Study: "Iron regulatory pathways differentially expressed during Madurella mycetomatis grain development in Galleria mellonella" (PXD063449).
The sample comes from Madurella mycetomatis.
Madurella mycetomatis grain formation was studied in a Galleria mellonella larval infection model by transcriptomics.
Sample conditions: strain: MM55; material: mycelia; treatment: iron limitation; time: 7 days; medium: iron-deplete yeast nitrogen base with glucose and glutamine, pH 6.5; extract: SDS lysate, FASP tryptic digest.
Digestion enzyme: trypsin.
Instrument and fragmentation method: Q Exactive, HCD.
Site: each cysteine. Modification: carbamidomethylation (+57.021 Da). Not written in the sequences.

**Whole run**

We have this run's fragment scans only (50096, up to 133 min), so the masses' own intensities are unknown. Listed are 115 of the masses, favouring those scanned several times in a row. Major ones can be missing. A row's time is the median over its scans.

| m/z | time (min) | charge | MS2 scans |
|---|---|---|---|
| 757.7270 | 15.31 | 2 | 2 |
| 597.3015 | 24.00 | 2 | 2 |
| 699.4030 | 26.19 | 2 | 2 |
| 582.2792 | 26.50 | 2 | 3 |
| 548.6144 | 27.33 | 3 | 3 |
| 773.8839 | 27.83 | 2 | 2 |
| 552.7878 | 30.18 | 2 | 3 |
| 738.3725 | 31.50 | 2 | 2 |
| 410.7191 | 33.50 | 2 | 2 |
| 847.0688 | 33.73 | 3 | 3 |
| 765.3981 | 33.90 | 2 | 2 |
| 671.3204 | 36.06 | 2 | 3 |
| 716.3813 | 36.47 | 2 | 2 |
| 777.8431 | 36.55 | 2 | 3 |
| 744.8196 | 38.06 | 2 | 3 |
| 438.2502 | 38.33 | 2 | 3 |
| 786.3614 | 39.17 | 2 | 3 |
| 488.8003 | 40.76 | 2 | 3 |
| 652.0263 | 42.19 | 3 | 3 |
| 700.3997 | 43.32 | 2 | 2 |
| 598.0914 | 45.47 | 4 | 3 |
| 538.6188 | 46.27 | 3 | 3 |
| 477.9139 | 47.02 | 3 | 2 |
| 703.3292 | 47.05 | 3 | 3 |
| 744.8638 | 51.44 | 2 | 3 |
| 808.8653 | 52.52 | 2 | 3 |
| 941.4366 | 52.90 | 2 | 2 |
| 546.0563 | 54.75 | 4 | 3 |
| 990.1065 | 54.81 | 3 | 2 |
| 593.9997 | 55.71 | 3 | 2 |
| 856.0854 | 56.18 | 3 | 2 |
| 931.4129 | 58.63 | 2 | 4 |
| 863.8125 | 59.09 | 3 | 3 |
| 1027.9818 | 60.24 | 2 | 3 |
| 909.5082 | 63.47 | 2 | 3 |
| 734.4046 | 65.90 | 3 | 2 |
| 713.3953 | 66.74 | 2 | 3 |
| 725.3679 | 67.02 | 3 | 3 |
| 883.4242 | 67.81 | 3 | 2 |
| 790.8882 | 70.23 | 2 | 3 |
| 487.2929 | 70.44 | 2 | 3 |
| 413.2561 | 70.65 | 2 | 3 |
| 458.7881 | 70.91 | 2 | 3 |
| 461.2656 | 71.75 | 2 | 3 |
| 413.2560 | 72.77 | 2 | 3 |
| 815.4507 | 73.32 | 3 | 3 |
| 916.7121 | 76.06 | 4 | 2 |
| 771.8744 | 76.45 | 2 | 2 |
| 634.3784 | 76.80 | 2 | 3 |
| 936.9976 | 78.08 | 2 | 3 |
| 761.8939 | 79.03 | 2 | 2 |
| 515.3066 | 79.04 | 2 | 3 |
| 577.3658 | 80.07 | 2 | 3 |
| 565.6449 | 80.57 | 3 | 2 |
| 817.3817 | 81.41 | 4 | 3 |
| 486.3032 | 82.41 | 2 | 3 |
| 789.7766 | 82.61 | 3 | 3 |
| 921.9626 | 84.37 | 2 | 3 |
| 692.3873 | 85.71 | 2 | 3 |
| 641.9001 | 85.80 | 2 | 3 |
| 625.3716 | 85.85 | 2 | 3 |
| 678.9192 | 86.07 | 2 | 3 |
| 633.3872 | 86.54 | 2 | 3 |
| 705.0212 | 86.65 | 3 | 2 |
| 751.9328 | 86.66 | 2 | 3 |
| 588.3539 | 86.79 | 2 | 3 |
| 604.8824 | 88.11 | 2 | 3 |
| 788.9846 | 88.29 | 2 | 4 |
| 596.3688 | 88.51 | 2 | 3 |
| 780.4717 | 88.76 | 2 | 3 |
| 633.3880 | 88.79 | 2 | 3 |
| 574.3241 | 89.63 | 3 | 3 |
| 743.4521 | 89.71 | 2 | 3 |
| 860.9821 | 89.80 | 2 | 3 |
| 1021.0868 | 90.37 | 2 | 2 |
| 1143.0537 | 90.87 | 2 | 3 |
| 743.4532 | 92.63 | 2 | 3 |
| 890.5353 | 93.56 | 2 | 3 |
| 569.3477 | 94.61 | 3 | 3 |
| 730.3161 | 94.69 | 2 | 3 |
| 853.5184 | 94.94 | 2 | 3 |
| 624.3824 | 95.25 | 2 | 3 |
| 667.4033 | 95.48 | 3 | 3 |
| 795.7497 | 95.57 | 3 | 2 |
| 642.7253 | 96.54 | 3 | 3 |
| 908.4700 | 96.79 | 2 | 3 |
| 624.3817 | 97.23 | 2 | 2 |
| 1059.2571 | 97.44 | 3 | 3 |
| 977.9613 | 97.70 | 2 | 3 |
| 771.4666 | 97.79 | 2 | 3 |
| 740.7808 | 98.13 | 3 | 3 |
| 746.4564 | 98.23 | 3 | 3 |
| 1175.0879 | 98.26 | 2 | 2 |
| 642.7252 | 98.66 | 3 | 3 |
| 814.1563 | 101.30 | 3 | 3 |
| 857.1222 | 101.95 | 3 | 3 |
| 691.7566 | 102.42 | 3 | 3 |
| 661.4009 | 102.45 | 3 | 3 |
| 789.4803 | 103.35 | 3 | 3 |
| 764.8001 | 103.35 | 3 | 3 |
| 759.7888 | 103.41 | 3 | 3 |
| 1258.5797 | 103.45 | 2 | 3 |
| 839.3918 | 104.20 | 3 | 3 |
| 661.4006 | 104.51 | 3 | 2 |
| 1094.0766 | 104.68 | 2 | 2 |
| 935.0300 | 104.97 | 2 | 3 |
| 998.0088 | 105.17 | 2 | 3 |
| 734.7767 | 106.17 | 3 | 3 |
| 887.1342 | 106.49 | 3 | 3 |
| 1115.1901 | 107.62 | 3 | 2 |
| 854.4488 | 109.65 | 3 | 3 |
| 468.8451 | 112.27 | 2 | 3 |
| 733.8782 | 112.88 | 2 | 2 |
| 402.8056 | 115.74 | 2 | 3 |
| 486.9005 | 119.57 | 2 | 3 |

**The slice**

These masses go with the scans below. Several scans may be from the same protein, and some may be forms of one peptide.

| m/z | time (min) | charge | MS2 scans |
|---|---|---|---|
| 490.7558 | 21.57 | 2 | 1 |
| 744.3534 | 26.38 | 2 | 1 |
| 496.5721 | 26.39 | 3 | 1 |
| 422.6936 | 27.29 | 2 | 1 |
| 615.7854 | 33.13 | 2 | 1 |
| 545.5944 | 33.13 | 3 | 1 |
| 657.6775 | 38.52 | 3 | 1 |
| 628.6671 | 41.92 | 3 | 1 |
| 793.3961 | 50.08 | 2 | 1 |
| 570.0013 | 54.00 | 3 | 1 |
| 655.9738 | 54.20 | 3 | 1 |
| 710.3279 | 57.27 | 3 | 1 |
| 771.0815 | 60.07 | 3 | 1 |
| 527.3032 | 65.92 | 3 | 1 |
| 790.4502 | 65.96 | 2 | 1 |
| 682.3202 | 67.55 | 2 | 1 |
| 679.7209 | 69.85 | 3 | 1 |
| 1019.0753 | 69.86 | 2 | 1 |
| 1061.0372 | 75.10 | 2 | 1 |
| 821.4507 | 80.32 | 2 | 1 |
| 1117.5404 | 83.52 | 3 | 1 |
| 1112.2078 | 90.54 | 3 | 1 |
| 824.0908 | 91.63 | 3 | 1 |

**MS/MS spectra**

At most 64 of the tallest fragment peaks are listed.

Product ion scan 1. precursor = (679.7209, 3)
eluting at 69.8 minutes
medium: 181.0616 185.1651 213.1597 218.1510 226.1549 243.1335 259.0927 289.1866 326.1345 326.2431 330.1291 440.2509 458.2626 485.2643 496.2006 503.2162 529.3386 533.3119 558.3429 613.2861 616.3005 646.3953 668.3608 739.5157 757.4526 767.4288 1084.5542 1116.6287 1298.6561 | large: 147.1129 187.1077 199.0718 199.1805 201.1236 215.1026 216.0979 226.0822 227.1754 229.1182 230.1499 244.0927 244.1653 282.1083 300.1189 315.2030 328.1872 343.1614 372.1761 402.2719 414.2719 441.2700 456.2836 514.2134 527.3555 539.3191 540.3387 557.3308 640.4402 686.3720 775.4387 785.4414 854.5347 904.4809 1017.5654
Top hit: DLTKVEVPSDVDVILVAPK (99%)
Assigned peaks:
147.1129 → y1+
185.1651 → int VI-CO
187.1077 → int DV-CO
199.1805 → int IL-CO
201.1236 → a2+
213.1597 → int VI
215.1026 → int DV
226.1549 → y2-H2O+
227.1754 → int IL
229.1182 → b2+
230.1499 → int TK
244.1653 → y2+
282.1083 → int PSD-H2O
300.1189 → int PSD
315.2030 → y3+
326.2431 → int VIL
328.1872 → int VEV
330.1291 → int DVD
414.2719 → y4+
440.2509 → b4-H2O+
441.2700 → int DVIL
456.2836 → int KVEV
458.2626 → b4+
485.2643 → b9++
514.2134 → int PSDVD
527.3555 → y5+
529.3386 → a5+
539.3191 → b5-H2O+
557.3308 → b5+
613.2861 → int PSDVDV
640.4402 → y6+
668.3608 → b6-H2O+
686.3720 → b6+
739.5157 → y7+
767.4288 → b7-H2O+
785.4414 → b7+
854.5347 → y8+
1084.5542 → b10+
1298.6561 → b12+
Likely also present: NEVIEEIMLAAK [z=2] - y2+ 218.1510, b2+ 244.0927, y3+ 289.1866, b3+ 343.1614, y4+ 402.2719, y5+ 533.3119, y6+ 646.3953, y7+ 775.4387, y8+ 904.4809, y9+ 1017.5654, y10+ 1116.6287

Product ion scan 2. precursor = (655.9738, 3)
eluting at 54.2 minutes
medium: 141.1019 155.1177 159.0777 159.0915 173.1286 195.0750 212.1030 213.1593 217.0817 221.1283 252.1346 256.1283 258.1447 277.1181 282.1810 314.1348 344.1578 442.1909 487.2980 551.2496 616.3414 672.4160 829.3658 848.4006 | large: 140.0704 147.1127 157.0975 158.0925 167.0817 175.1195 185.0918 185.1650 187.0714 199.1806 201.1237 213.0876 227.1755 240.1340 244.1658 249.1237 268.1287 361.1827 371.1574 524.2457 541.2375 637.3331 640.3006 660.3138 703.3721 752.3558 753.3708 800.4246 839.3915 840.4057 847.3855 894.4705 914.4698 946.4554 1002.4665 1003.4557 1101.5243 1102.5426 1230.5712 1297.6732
Top hit: ETTFEKEVYSDLYGER (99%)
Assigned peaks:
158.0925 → y1-NH3+
175.1195 → y1+
213.0876 → b2-H2O+
314.1348 → b3-H2O+
344.1578 → y3-NH3+
361.1827 → y3+
524.2457 → y4+
637.3331 → y5+
752.3558 → y6+
839.3915 → y7+
847.3855 → b7-H2O+
946.4554 → b8-H2O+
1002.4665 → y8+
1101.5243 → y9+
1230.5712 → y10+

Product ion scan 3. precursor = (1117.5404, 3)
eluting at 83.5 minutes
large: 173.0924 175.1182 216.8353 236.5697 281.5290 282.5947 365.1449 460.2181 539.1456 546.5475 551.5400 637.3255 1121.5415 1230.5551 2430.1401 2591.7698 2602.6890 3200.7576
Top hit: AIAM(ox)GVAIGSGYLYETTFEKEVYSDLYGER as its M+2 isotope (60%); alternatively another sequence or form (40%)
Assigned peaks:
175.1182 → y1+
365.1449 → int GSGY
460.2181 → b5+
637.3255 → y5+
1230.5551 → y10+

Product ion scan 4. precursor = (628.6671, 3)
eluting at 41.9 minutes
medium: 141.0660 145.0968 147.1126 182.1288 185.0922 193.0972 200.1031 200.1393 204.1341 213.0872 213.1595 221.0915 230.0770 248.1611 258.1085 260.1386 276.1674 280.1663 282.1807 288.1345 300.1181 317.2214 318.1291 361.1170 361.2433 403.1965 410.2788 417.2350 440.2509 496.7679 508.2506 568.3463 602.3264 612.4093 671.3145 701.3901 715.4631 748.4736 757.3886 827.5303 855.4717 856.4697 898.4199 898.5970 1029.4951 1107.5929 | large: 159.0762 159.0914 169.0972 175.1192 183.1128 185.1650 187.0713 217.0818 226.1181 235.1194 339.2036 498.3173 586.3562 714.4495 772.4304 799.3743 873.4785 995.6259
Top hit: DAAQSETWPAIKPQITK (99%)
Assigned peaks:
147.1126 → y1+
159.0762 → a2+
159.0914 → immonium W
187.0713 → b2+
248.1611 → y2+
258.1085 → b3+
282.1807 → int PAI
300.1181 → int SET-H2O
318.1291 → int SET
339.2036 → int PQI
361.2433 → y3+
410.2788 → int PAIK
440.2509 → int PQIT
498.3173 → y9++
568.3463 → y5-H2O+
586.3562 → y5+
714.4495 → y6+
827.5303 → y7+
995.6259 → y9+

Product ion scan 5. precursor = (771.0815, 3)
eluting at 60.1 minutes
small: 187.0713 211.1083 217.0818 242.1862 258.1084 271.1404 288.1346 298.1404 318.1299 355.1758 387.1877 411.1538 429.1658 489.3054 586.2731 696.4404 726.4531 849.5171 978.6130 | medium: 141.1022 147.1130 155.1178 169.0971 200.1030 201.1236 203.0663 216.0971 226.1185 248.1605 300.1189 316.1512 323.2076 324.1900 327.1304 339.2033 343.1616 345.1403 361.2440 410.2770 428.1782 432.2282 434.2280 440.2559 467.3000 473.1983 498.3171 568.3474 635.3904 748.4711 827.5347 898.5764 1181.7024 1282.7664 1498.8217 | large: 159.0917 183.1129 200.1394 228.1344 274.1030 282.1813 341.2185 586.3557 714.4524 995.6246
Against scan 4, this peptide measures about 427.24 Da heavier. Shared peaks include that scan's y1+, y2+, y3+, y5+, y6+, y7+, y9+ and y9++.
Top hit: NLLSDAAQSETWPAIKPQITK (99%)
Assigned peaks:
141.1022 → int PA-CO
147.1130 → y1+
159.0917 → immonium W
169.0971 → int PA
183.1129 → int LS-H2O
187.0713 → int DA
200.1030 → int AQ
200.1394 → a2+
201.1236 → int LS
203.0663 → int SD
211.1083 → b2-NH3+
216.0971 → int QS
217.0818 → int SE
226.1185 → int PQ
228.1344 → b2+
242.1862 → int IK
248.1605 → y2+
258.1084 → int DAA
271.1404 → int AAQ
274.1030 → int SDA
282.1813 → int PAI
288.1346 → int TW
298.1404 → int LSD-H2O
300.1189 → int SET-H2O
316.1512 → int LSD
318.1299 → int SET
323.2076 → b3-H2O+
324.1900 → b3-NH3+
327.1304 → int QSE-H2O
339.2033 → int PQI
341.2185 → b3+
345.1403 → int QSE
355.1758 → int WPA
361.2440 → y3+
387.1877 → int LSDA
410.2770 → int PAIK
467.3000 → int IKPQ
489.3054 → y4+
498.3171 → y9++
568.3474 → y5-H2O+
586.3557 → y5+
635.3904 → int PAIKPQ
696.4404 → y6-H2O+
714.4524 → y6+
827.5347 → y7+
898.5764 → y8+
995.6246 → y9+
1181.7024 → y10+
1282.7664 → y11+
1498.8217 → y13+

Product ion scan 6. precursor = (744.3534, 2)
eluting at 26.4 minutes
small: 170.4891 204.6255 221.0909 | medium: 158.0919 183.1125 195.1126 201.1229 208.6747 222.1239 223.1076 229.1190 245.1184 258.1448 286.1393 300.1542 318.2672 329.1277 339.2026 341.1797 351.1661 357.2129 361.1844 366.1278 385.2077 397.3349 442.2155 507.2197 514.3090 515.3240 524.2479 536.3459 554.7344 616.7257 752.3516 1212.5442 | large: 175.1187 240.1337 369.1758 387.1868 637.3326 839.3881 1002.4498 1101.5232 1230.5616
Compared with scan 2, this peptide measures about 478.21 Da lighter. Recurring here: that scan's y3+, y4+, y5+, y6+, y7+, y8+, y9+ and y10+.
Top hit: EKEVYSDLYGER (99%)
Assigned peaks:
158.0919 → y1-NH3+
175.1187 → y1+
201.1229 → int EV-CO
221.0909 → int YG
229.1190 → int EV
240.1337 → b2-H2O+
258.1448 → b2+
339.2026 → int KEV-H2O
357.2129 → int KEV
361.1844 → y3+
366.1278 → int YSD
369.1758 → b3-H2O+
387.1868 → b3+
507.2197 → y4-NH3+
524.2479 → y4+
637.3326 → y5+
752.3516 → y6+
839.3881 → y7+
1002.4498 → y8+
1101.5232 → y9+
1212.5442 → y10-H2O+
1230.5616 → y10+

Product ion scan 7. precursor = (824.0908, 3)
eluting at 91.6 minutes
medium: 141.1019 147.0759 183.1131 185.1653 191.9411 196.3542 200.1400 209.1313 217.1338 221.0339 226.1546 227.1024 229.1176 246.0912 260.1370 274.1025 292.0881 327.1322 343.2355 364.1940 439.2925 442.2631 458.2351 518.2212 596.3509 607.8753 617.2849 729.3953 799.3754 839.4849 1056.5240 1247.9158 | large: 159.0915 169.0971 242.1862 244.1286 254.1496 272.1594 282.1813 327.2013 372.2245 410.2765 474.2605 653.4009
Top hit: GTIVMNLLSDAAQSETWPAIKPQ (90%)
Assigned peaks:
141.1019 → int PA-CO
147.0759 → y1+
159.0915 → immonium W
169.0971 → int PA
226.1546 → int KP
227.1024 → y2-NH3+
242.1862 → int IK
244.1286 → y2+
246.0912 → int MN
254.1496 → b3-H2O+
272.1594 → b3+
274.1025 → int SDA
282.1813 → int PAI
327.2013 → y6++
372.2245 → y3+
410.2765 → int PAIK
653.4009 → y6+
729.3953 → b7+
839.4849 → y7+

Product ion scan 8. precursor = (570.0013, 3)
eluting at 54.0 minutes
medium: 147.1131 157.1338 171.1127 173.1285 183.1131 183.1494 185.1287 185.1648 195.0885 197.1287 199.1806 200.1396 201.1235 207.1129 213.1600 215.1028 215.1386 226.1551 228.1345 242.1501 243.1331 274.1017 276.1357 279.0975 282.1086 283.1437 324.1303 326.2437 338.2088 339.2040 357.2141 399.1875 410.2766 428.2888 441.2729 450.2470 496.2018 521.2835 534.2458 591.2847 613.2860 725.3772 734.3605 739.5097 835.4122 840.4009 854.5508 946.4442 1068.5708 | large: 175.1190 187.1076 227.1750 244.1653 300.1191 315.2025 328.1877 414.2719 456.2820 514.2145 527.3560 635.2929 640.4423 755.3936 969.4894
Compared with scan 1, this peptide measures about 329.16 Da lighter. The peaks in common include scan 1's y1+, y2+, y3+, y4+, y5+, y6+ and y7+. Shifted by that mass: that scan's b6+ to 357.2141 (b3+ here), b7+ to 456.2820 (b4+ here), b10+ to 755.3936 (b7+ here), b12+ to 969.4894 (b9+ here).
Top hit: KVEVPSDVDVILVAPK (99%)
Assigned peaks:
147.1131 → y1+
226.1551 → y2-H2O+
244.1653 → y2+
282.1086 → int PSD-H2O
300.1191 → int PSD
315.2025 → y3+
326.2437 → int VIL
328.1877 → int VEV
339.2040 → b3-H2O+
357.2141 → b3+
399.1875 → int VPSD
414.2719 → y4+
428.2888 → a4+
441.2729 → int DVIL
456.2820 → b4+
514.2145 → int PSDVD
527.3560 → y5+
613.2860 → int PSDVDV
640.4423 → y6+
739.5097 → y7+
755.3936 → b7+
969.4894 → b9+

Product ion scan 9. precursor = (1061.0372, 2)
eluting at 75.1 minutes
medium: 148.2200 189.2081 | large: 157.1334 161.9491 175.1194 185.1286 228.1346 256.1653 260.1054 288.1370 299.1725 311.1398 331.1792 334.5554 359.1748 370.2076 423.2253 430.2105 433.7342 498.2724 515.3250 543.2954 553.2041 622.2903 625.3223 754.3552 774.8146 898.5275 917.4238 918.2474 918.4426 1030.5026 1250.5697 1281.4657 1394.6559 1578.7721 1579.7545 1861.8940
Top hit: AIAMGVAIGSGYLYETTFEK (99%)
Assigned peaks:
157.1334 → a2+
185.1286 → b2+
228.1346 → int GVA
256.1653 → b3+
260.1054 → int AMG
288.1370 → int MGV
359.1748 → int AMGV
423.2253 → y3+
543.2954 → b6+
625.3223 → y5+
754.3552 → y6+
917.4238 → y7+
1030.5026 → y8+
1250.5697 → y10+
1394.6559 → y12+
1578.7721 → y14+
1579.7545 → b16-H2O+

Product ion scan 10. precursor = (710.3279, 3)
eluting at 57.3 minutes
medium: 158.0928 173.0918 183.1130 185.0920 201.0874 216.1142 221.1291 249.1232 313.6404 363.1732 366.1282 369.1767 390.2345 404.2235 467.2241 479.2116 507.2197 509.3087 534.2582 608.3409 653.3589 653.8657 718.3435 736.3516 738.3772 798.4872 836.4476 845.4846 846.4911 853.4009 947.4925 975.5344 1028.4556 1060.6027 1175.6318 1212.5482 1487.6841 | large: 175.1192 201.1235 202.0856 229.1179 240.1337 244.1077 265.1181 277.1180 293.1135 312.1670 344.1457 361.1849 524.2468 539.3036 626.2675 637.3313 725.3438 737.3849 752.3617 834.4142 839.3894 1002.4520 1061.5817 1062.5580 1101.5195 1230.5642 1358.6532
Compared with scan 2, the neutral mass is about 163.06 Da heavier. Shared peaks include that scan's y3+, y4+, y5+, y6+, y7+, y8+, y9+ and y10+.
Top hit: YETTFEKEVYSDLYGER (99%)
Assigned peaks:
158.0928 → y1-NH3+
175.1192 → y1+
201.1235 → int EV-CO
221.1291 → int TF-CO
229.1179 → int EV
249.1232 → int TF
265.1181 → a2+
277.1180 → int FE
293.1135 → b2+
361.1849 → y3+
366.1282 → int YSD
479.2116 → int ETTF
507.2197 → y4-NH3+
524.2468 → y4+
534.2582 → int FEKE
637.3313 → y5+
752.3617 → y6+
839.3894 → y7+
1002.4520 → y8+
1028.4556 → b8+
1101.5195 → y9+
1212.5482 → y10-H2O+
1230.5642 → y10+
1358.6532 → y11+

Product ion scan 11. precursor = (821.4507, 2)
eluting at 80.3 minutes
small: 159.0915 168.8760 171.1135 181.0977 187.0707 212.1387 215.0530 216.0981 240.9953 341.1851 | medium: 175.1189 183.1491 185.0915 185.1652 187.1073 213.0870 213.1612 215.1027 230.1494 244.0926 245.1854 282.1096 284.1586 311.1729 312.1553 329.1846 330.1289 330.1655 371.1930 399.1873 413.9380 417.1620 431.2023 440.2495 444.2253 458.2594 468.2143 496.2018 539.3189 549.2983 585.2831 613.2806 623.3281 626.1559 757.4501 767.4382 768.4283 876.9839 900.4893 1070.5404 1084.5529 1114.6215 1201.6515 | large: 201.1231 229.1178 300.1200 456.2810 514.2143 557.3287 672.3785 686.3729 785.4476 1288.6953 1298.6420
Compared with scan 1, this peptide measures about 395.25 Da lighter. Recurring here: that scan's b2+, b4+, b5+, b6+, b7+, b10+ and b12+. Moved by the same mass: scan 1's y6+ to 245.1854 (y2+ here).
Top hit: DLTKVEVPSDVDVIL (99%)
Assigned peaks:
185.0915 → int PS
185.1652 → int VI-CO
187.1073 → int DV-CO
201.1231 → a2+
212.1387 → int TK-H2O
213.1612 → int VI
215.1027 → int DV
229.1178 → b2+
230.1494 → int TK
245.1854 → y2+
282.1096 → int PSD-H2O
284.1586 → int VPS
300.1200 → int PSD
312.1553 → b3-H2O+
330.1289 → int DVD
330.1655 → b3+
399.1873 → int VPSD
417.1620 → int SDVD
440.2495 → b4-H2O+
456.2810 → int KVEV
458.2594 → b4+
514.2143 → int PSDVD
539.3189 → b5-H2O+
557.3287 → b5+
613.2806 → int PSDVDV
686.3729 → b6+
767.4382 → b7-H2O+
785.4476 → b7+
1084.5529 → b10+
1298.6420 → b12+

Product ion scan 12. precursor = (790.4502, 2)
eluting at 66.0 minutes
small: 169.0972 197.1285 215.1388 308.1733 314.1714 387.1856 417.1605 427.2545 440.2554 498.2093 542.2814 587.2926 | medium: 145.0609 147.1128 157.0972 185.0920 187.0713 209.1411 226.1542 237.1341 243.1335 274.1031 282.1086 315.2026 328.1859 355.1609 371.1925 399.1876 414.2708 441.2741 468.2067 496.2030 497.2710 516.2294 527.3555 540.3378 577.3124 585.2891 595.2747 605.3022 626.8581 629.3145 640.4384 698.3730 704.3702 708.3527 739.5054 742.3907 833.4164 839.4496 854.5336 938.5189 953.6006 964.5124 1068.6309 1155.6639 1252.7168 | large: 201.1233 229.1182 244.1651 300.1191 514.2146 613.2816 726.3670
Against scan 8, this peptide measures about 128.10 Da lighter. Recurring here: that scan's y1+, y2+, y3+, y4+, y5+, y6+ and y7+. Shifted by that mass: that scan's b3+ to 229.1182 (b2+ here), b4+ to 328.1859 (b3+ here).
Top hit: VEVPSDVDVILVAPK (99%)
Assigned peaks:
147.1128 → y1+
157.0972 → int PS-CO
169.0972 → int AP
185.0920 → int PS
197.1285 → int VP
201.1233 → a2+
226.1542 → y2-H2O+
229.1182 → b2+
244.1651 → y2+
282.1086 → int PSD-H2O
300.1191 → int PSD
314.1714 → int VDV
315.2026 → y3+
328.1859 → b3+
399.1876 → int VPSD
414.2708 → y4+
417.1605 → int SDVD
427.2545 → int VDVI
441.2741 → int DVIL
514.2146 → int PSDVD
527.3555 → y5+
613.2816 → int PSDVDV
626.8581 → y12++
640.4384 → y6+
698.3730 → a7+
708.3527 → b7-H2O+
726.3670 → b7+
739.5054 → y7+
854.5336 → y8+
953.6006 → y9+
1068.6309 → y10+
1155.6639 → y11+
1252.7168 → y12+
Likely also present: SGELEVPAEGIHVEL [z=2] - b2+ 145.0609, b3+ 274.1031, b4+ 387.1856, y4+ 497.2710, b5+ 516.2294, y9+ 964.5124

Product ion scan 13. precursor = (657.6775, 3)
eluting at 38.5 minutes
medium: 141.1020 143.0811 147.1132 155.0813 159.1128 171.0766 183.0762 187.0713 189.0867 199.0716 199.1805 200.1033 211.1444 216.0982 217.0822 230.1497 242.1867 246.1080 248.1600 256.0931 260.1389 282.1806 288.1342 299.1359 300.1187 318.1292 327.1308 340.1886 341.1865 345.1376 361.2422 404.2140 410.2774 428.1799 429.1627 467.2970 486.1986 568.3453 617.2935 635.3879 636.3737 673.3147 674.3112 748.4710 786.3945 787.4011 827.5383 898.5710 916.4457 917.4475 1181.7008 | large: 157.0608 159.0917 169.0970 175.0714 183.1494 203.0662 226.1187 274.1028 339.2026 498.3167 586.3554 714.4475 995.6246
Compared with scan 4, this peptide measures about 87.03 Da heavier. Shared peaks include scan 4's y1+, y2+, y3+, y5+, y6+, y7+, y9+ and y9++. Moved by the same mass: scan 4's b2+ to 274.1028 (b3+ here), b3+ to 345.1376 (b4+ here).
Top hit: SDAAQSETWPAIKPQITK (99%)
Assigned peaks:
141.1020 → int PA-CO
143.0811 → int AA
147.1132 → y1+
159.0917 → immonium W
169.0970 → int PA
175.0714 → a2+
187.0713 → int DA
189.0867 → int SE-CO
199.0716 → int SE-H2O
200.1033 → int AQ
203.0662 → b2+
216.0982 → int QS
217.0822 → int SE
226.1187 → int PQ
230.1497 → y2-H2O+
242.1867 → int IK
246.1080 → a3+
248.1600 → y2+
256.0931 → b3-H2O+
260.1389 → int TW-CO
274.1028 → b3+
282.1806 → int PAI
288.1342 → int TW
300.1187 → int SET-H2O
318.1292 → int SET
327.1308 → b4-H2O+
339.2026 → int PQI
345.1376 → b4+
361.2422 → y3+
410.2774 → int PAIK
467.2970 → int IKPQ
498.3167 → y9++
568.3453 → y5-H2O+
586.3554 → y5+
635.3879 → int PAIKPQ
714.4475 → y6+
827.5383 → y7+
898.5710 → y8+
995.6246 → y9+
1181.7008 → y10+

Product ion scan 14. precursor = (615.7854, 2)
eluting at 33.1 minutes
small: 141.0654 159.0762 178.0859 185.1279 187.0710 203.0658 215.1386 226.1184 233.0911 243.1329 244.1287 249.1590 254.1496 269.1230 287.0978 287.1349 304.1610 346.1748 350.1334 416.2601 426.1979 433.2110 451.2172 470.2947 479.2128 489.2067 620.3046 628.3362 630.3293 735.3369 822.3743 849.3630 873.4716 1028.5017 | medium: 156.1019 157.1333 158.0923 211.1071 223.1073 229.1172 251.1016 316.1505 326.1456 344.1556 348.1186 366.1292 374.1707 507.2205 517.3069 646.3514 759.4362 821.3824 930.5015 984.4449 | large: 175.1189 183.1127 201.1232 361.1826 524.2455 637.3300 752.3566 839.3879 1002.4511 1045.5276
Compared with scan 6, the neutral mass is about 257.14 Da lighter. Shared peaks include that scan's y1+, y3+, y4+, y5+, y6+, y7+ and y8+.
Top hit: EVYSDLYGER (99%)
Assigned peaks:
158.0923 → y1-NH3+
159.0762 → int GE-CO
175.1189 → y1+
187.0710 → int GE
201.1232 → a2+
203.0658 → int SD
211.1071 → b2-H2O+
223.1073 → int YS-CO
229.1172 → b2+
233.0911 → int YS-H2O
251.1016 → int YS
287.1349 → y2-NH3+
304.1610 → y2+
316.1505 → int SDL
344.1556 → y3-NH3+
348.1186 → int YSD-H2O
350.1334 → int YGE
361.1826 → y3+
366.1292 → int YSD
374.1707 → b3-H2O+
451.2172 → a4+
479.2128 → b4+
507.2205 → y4-NH3+
524.2455 → y4+
620.3046 → y5-NH3+
637.3300 → y5+
735.3369 → y6-NH3+
752.3566 → y6+
821.3824 → y7-H2O+
839.3879 → y7+
984.4449 → y8-H2O+
1002.4511 → y8+
Likely also present: ALDGNIETGIAR [z=2] - b2+ 185.1279, y4+ 416.2601, y5+ 517.3069, y6+ 646.3514, y7+ 759.4362, y8+ 873.4716, y9+ 930.5015, y10+ 1045.5276

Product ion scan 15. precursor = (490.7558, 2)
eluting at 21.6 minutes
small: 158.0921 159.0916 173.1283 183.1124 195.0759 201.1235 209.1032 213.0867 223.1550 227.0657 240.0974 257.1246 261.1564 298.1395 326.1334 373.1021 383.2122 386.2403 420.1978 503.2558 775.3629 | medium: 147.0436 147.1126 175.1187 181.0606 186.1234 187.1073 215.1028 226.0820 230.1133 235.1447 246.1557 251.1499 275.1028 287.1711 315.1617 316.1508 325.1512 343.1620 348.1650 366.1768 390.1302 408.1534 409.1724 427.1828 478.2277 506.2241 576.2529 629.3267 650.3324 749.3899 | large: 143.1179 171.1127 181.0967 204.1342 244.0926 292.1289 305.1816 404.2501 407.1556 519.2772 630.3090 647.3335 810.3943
Top hit: AVYQDVTGK (99%)
Assigned peaks:
143.1179 → a2+
147.1126 → y1+
171.1127 → b2+
173.1283 → int VT-CO
183.1124 → int VT-H2O
186.1234 → y2-H2O+
187.1073 → y2-NH3+
201.1235 → int VT
204.1342 → y2+
215.1028 → int DV
244.0926 → int QD
287.1711 → y3-H2O+
292.1289 → int YQ
298.1395 → int DVT-H2O
305.1816 → y3+
316.1508 → int DVT
343.1620 → int QDV
386.2403 → y4-H2O+
404.2501 → y4+
407.1556 → int YQD
506.2241 → int VYQD
519.2772 → y5+
629.3267 → y6-H2O+
630.3090 → y6-NH3+
647.3335 → y6+
810.3943 → y7+

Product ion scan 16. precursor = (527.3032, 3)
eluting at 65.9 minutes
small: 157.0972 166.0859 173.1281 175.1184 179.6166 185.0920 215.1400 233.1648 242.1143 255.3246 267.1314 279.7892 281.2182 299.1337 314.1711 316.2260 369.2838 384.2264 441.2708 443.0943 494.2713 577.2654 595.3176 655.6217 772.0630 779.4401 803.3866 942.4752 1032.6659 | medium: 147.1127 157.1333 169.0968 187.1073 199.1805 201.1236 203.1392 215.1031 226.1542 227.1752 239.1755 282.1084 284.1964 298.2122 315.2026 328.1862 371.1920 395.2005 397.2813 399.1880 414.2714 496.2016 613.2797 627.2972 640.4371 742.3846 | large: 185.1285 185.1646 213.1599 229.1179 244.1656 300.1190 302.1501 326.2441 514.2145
The same neutral mass as scan 12, in a different charge state and at about the same time. Shared peaks include scan 12's b2+, b3+, y1+, y2+, y3+, y4+ and y6+.
Top hit: VEVPSDVDVILVAPK (99%)
Assigned peaks:
147.1127 → y1+
201.1236 → a2+
226.1542 → y2-H2O+
229.1179 → b2+
244.1656 → y2+
282.1084 → int PSD-H2O
284.1964 → int LVA
300.1190 → int PSD
314.1711 → int VDV
315.2026 → y3+
326.2441 → int VIL
328.1862 → b3+
397.2813 → int ILVA
399.1880 → int VPSD
414.2714 → y4+
441.2708 → int DVIL
514.2145 → int PSDVD
613.2797 → int PSDVDV
627.2972 → b6+
640.4371 → y6+

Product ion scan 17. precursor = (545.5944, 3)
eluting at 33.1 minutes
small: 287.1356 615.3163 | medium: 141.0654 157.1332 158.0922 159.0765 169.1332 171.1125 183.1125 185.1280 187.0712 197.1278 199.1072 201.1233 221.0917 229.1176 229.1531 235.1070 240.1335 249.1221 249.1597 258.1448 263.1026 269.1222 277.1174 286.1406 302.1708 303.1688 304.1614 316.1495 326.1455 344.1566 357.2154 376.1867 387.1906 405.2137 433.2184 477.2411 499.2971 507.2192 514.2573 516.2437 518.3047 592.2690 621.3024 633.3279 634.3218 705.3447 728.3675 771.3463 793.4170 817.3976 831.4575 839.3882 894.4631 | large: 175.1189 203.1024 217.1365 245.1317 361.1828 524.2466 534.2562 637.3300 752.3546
Compared with scan 6, this peptide measures about 147.07 Da heavier. Recurring here: that scan's y1+, y3+, y4+, y5+, y6+ and y7+. Moved by the same mass: scan 6's b2+ to 405.2137 (b3+ here), b3+ to 534.2562 (b4+ here).
Top hit: FEKEVYSDLYGER (99%)
Assigned peaks:
158.0922 → y1-NH3+
159.0765 → int GE-CO
175.1189 → y1+
187.0712 → int GE
201.1233 → int EV-CO
221.0917 → int YG
229.1176 → int EV
240.1335 → int EK-H2O
249.1221 → a2+
258.1448 → int EK
277.1174 → b2+
287.1356 → y2-NH3+
304.1614 → y2+
316.1495 → int SDL
344.1566 → y3-NH3+
357.2154 → int KEV
361.1828 → y3+
405.2137 → b3+
507.2192 → y4-NH3+
516.2437 → b4-H2O+
524.2466 → y4+
534.2562 → b4+
615.3163 → b5-H2O+
633.3279 → b5+
637.3300 → y5+
752.3546 → y6+
839.3882 → y7+

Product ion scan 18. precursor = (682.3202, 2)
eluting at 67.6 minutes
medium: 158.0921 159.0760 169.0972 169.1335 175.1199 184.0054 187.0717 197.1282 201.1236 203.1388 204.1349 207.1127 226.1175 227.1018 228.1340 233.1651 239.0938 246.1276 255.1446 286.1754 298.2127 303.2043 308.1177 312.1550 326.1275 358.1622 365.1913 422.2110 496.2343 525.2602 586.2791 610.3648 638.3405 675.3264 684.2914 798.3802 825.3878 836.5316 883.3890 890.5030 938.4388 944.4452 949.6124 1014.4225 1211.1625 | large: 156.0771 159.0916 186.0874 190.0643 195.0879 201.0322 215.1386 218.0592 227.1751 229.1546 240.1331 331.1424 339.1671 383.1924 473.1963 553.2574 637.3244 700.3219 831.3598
Top hit: GCLMGGIHGMFLA (99%)
Assigned peaks:
190.0643 → a2+
203.1388 → y2+
218.0592 → b2+
331.1424 → b3+
675.3264 → y6+
883.3890 → b9+
1014.4225 → b10+

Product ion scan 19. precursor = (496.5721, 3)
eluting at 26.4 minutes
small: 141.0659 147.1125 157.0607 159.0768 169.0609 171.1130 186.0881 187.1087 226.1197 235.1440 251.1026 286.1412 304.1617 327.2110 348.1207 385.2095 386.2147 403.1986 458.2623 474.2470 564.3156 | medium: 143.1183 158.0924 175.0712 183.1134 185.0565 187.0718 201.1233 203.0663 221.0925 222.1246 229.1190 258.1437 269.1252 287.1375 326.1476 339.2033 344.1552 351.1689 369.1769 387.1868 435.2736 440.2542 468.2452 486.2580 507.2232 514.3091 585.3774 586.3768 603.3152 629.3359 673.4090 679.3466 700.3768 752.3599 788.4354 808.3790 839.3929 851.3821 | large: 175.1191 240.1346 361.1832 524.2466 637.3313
Same neutral mass as scan 6, in a different charge state and at about the same time. Shared peaks include that scan's b2+, b3+, y1+, y3+, y4+, y5+, y6+ and y7+.
Top hit: EKEVYSDLYGER (99%)
Assigned peaks:
158.0924 → y1-NH3+
159.0768 → int GE-CO
169.0609 → int GE-H2O
175.0712 → int SD-CO
175.1191 → y1+
185.0565 → int SD-H2O
187.0718 → int GE
201.1233 → int EV-CO
203.0663 → int SD
221.0925 → int YG
229.1190 → int EV
240.1346 → b2-H2O+
251.1026 → int YS
258.1437 → b2+
287.1375 → y2-NH3+
304.1617 → y2+
344.1552 → y3-NH3+
361.1832 → y3+
369.1769 → b3-H2O+
387.1868 → b3+
458.2623 → a4+
468.2452 → b4-H2O+
486.2580 → b4+
507.2232 → y4-NH3+
524.2466 → y4+
637.3313 → y5+
752.3599 → y6+
839.3929 → y7+
851.3821 → b7+

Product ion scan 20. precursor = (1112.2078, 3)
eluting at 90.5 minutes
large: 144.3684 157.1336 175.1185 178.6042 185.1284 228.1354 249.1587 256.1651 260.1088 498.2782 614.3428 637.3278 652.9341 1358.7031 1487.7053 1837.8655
Top hit: AIAMGVAIGSGYLYETTFEKEVYSDLYGER as its M+2 isotope (60%); alternatively another sequence or form (40%)
Assigned peaks:
157.1336 → a2+
175.1185 → y1+
185.1284 → b2+
228.1354 → int GVA
256.1651 → b3+
637.3278 → y5+
1487.7053 → y12+

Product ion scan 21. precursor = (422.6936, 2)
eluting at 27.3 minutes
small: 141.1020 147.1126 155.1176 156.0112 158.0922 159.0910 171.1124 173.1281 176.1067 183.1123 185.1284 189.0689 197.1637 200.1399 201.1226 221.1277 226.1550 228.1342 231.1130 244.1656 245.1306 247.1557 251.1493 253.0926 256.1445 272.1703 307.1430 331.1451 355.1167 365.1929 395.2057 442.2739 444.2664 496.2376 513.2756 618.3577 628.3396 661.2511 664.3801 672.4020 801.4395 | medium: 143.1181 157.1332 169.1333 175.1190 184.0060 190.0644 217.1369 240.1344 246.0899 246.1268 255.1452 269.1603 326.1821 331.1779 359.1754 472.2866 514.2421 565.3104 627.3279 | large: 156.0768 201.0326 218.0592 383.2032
Compared with scan 18, this peptide measures about 519.25 Da lighter. Recurring here: scan 18's b2+ and b3+. Moved by the same mass: that scan's y6+ to 156.0768 (y1+ here).
Top hit: GCLMGGIH (99%)
Assigned peaks:
143.1181 → int GI-CO
156.0768 → y1+
171.1124 → int GI
189.0689 → int MG
190.0644 → a2+
217.1369 → int LM-CO
218.0592 → b2+
228.1342 → int GGI
245.1306 → int LM
246.0899 → int MGG
251.1493 → y2-H2O+
269.1603 → y2+
326.1821 → y3+
331.1451 → b3+
359.1754 → int LMGG
365.1929 → y4-H2O+
383.2032 → y4+
514.2421 → y5+
627.3279 → y6+

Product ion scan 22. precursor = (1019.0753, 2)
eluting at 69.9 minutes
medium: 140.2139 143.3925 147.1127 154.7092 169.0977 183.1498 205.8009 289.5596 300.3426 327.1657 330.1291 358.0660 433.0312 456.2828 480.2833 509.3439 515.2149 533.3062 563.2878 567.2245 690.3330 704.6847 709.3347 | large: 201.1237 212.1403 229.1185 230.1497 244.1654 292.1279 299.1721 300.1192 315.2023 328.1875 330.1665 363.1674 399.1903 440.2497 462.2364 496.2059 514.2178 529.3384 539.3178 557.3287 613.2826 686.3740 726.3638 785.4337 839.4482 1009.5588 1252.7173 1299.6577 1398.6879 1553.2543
Same neutral mass as scan 1, at another charge and at about the same time. Shared peaks include that scan's b2+, b5+, b6+, b7+, y1+, y2+ and y3+.
Top hit: DLTKVEVPSDVDVILVAPK (90%)
Assigned peaks:
147.1127 → y1+
201.1237 → a2+
229.1185 → b2+
244.1654 → y2+
300.1192 → int PSD
315.2023 → y3+
328.1875 → int VEV
330.1291 → int DVD
330.1665 → b3+
399.1903 → int VPSD
440.2497 → b4-H2O+
456.2828 → int KVEV
514.2178 → int PSDVD
539.3178 → b5-H2O+
557.3287 → b5+
613.2826 → int PSDVDV
686.3740 → b6+
785.4337 → b7+
1252.7173 → y12+

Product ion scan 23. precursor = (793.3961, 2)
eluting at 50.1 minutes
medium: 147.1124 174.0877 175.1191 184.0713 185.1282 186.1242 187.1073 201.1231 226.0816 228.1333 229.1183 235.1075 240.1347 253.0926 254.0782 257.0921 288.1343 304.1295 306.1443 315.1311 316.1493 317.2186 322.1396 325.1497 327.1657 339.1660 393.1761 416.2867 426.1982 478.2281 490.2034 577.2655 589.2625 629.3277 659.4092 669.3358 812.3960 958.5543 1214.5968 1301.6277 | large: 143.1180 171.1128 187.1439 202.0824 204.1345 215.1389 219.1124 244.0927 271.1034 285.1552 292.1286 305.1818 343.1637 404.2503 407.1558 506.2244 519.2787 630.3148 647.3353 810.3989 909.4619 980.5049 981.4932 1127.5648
Relative to scan 15, the neutral mass is about 605.28 Da heavier. Shared peaks include scan 15's y1+, y2+, y3+, y4+, y5+, y6+ and y7+.
Top hit: GINSSFAVYQDVTGK (99%)
Assigned peaks:
143.1180 → a2+
147.1124 → y1+
171.1128 → b2+
174.0877 → int NS-CO
184.0713 → int NS-H2O
186.1242 → y2-H2O+
187.1073 → y2-NH3+
201.1231 → int VT
202.0824 → int NS
204.1345 → y2+
219.1124 → int FA
228.1333 → int IN
235.1075 → int SF
244.0927 → int QD
285.1552 → b3+
288.1343 → int SFA-H2O
292.1286 → int YQ
304.1295 → int SSF-H2O
305.1818 → y3+
306.1443 → int SFA
316.1493 → int DVT
322.1396 → int SSF
343.1637 → int QDV
393.1761 → int SSFA
404.2503 → y4+
407.1558 → int YQD
506.2244 → int VYQD
519.2787 → y5+
589.2625 → b6-NH3+
629.3277 → y6-H2O+
630.3148 → y6-NH3+
647.3353 → y6+
810.3989 → y7+
909.4619 → y8+
980.5049 → y9+
1127.5648 → y10+
1214.5968 → y11+
1301.6277 → y12+
Likely also present: TIVENAGLEGSVVIGK [z=2] - b2+ 215.1389, y3+ 317.2186, y4+ 416.2867, y7+ 659.4092, y10+ 958.5543

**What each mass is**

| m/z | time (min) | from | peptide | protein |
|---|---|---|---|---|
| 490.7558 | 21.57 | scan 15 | AVYQDVTGK | Ketol-acid reductoisomerase, mitochondrial (A0A175WE38) |
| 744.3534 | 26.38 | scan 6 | EKEVYSDLYGER | Ketol-acid reductoisomerase, mitochondrial (A0A175WE38) |
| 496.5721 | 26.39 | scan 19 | EKEVYSDLYGER | Ketol-acid reductoisomerase, mitochondrial (A0A175WE38) |
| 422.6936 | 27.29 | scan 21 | GCLMGGIH | Ketol-acid reductoisomerase, mitochondrial (A0A175WE38) |
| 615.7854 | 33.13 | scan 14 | EVYSDLYGER | Ketol-acid reductoisomerase, mitochondrial (A0A175WE38) |
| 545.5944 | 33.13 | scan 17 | FEKEVYSDLYGER | Ketol-acid reductoisomerase, mitochondrial (A0A175WE38) |
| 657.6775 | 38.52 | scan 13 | SDAAQSETWPAIKPQITK | Ketol-acid reductoisomerase, mitochondrial (A0A175WE38) |
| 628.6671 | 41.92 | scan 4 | DAAQSETWPAIKPQITK | Ketol-acid reductoisomerase, mitochondrial (A0A175WE38) |
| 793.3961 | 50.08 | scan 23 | GINSSFAVYQDVTGK | Ketol-acid reductoisomerase, mitochondrial (A0A175WE38) |
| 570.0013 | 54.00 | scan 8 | KVEVPSDVDVILVAPK | Ketol-acid reductoisomerase, mitochondrial (A0A175WE38) |
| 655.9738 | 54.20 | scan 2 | ETTFEKEVYSDLYGER | Ketol-acid reductoisomerase, mitochondrial (A0A175WE38) |
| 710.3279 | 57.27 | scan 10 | YETTFEKEVYSDLYGER | Ketol-acid reductoisomerase, mitochondrial (A0A175WE38) |
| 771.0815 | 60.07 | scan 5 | NLLSDAAQSETWPAIKPQITK | Ketol-acid reductoisomerase, mitochondrial (A0A175WE38) |
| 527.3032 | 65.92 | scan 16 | VEVPSDVDVILVAPK | Ketol-acid reductoisomerase, mitochondrial (A0A175WE38) |
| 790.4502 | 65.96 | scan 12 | VEVPSDVDVILVAPK | Ketol-acid reductoisomerase, mitochondrial (A0A175WE38) |
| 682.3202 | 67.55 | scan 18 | GCLMGGIHGMFLA | Ketol-acid reductoisomerase, mitochondrial (A0A175WE38) |
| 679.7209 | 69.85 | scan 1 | DLTKVEVPSDVDVILVAPK | Ketol-acid reductoisomerase, mitochondrial (A0A175WE38) |
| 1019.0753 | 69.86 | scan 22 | DLTKVEVPSDVDVILVAPK | Ketol-acid reductoisomerase, mitochondrial (A0A175WE38) |
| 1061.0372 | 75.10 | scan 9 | AIAMGVAIGSGYLYETTFEK | Ketol-acid reductoisomerase, mitochondrial (A0A175WE38) |
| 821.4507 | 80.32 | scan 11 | DLTKVEVPSDVDVIL | Ketol-acid reductoisomerase, mitochondrial (A0A175WE38) |
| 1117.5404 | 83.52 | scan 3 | AIAM(ox)GVAIGSGYLYETTFEKEVYSDLYGER as its M+2 isotope (uncertain) | Ketol-acid reductoisomerase, mitochondrial (A0A175WE38), if the peptide is right |
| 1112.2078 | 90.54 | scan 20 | AIAMGVAIGSGYLYETTFEKEVYSDLYGER as its M+2 isotope (uncertain) | Ketol-acid reductoisomerase, mitochondrial (A0A175WE38), if the peptide is right |
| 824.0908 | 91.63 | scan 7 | GTIVMNLLSDAAQSETWPAIKPQ | Ketol-acid reductoisomerase, mitochondrial (A0A175WE38) |

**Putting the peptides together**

- Scans 1, 2, 4, 5, 6, 7, 8, 9, 10, 11, 12, 13, 14, 15, 16, 17, 18, 19, 21, 22 and 23: 18 peptides of Ketol-acid reductoisomerase, mitochondrial (MMYC01_202957, A0A175WE38). These scans cover residues 148-173, 189-207, 222-236 and 241-283 of its 406 residues. Scans 3 and 20 may belong here too.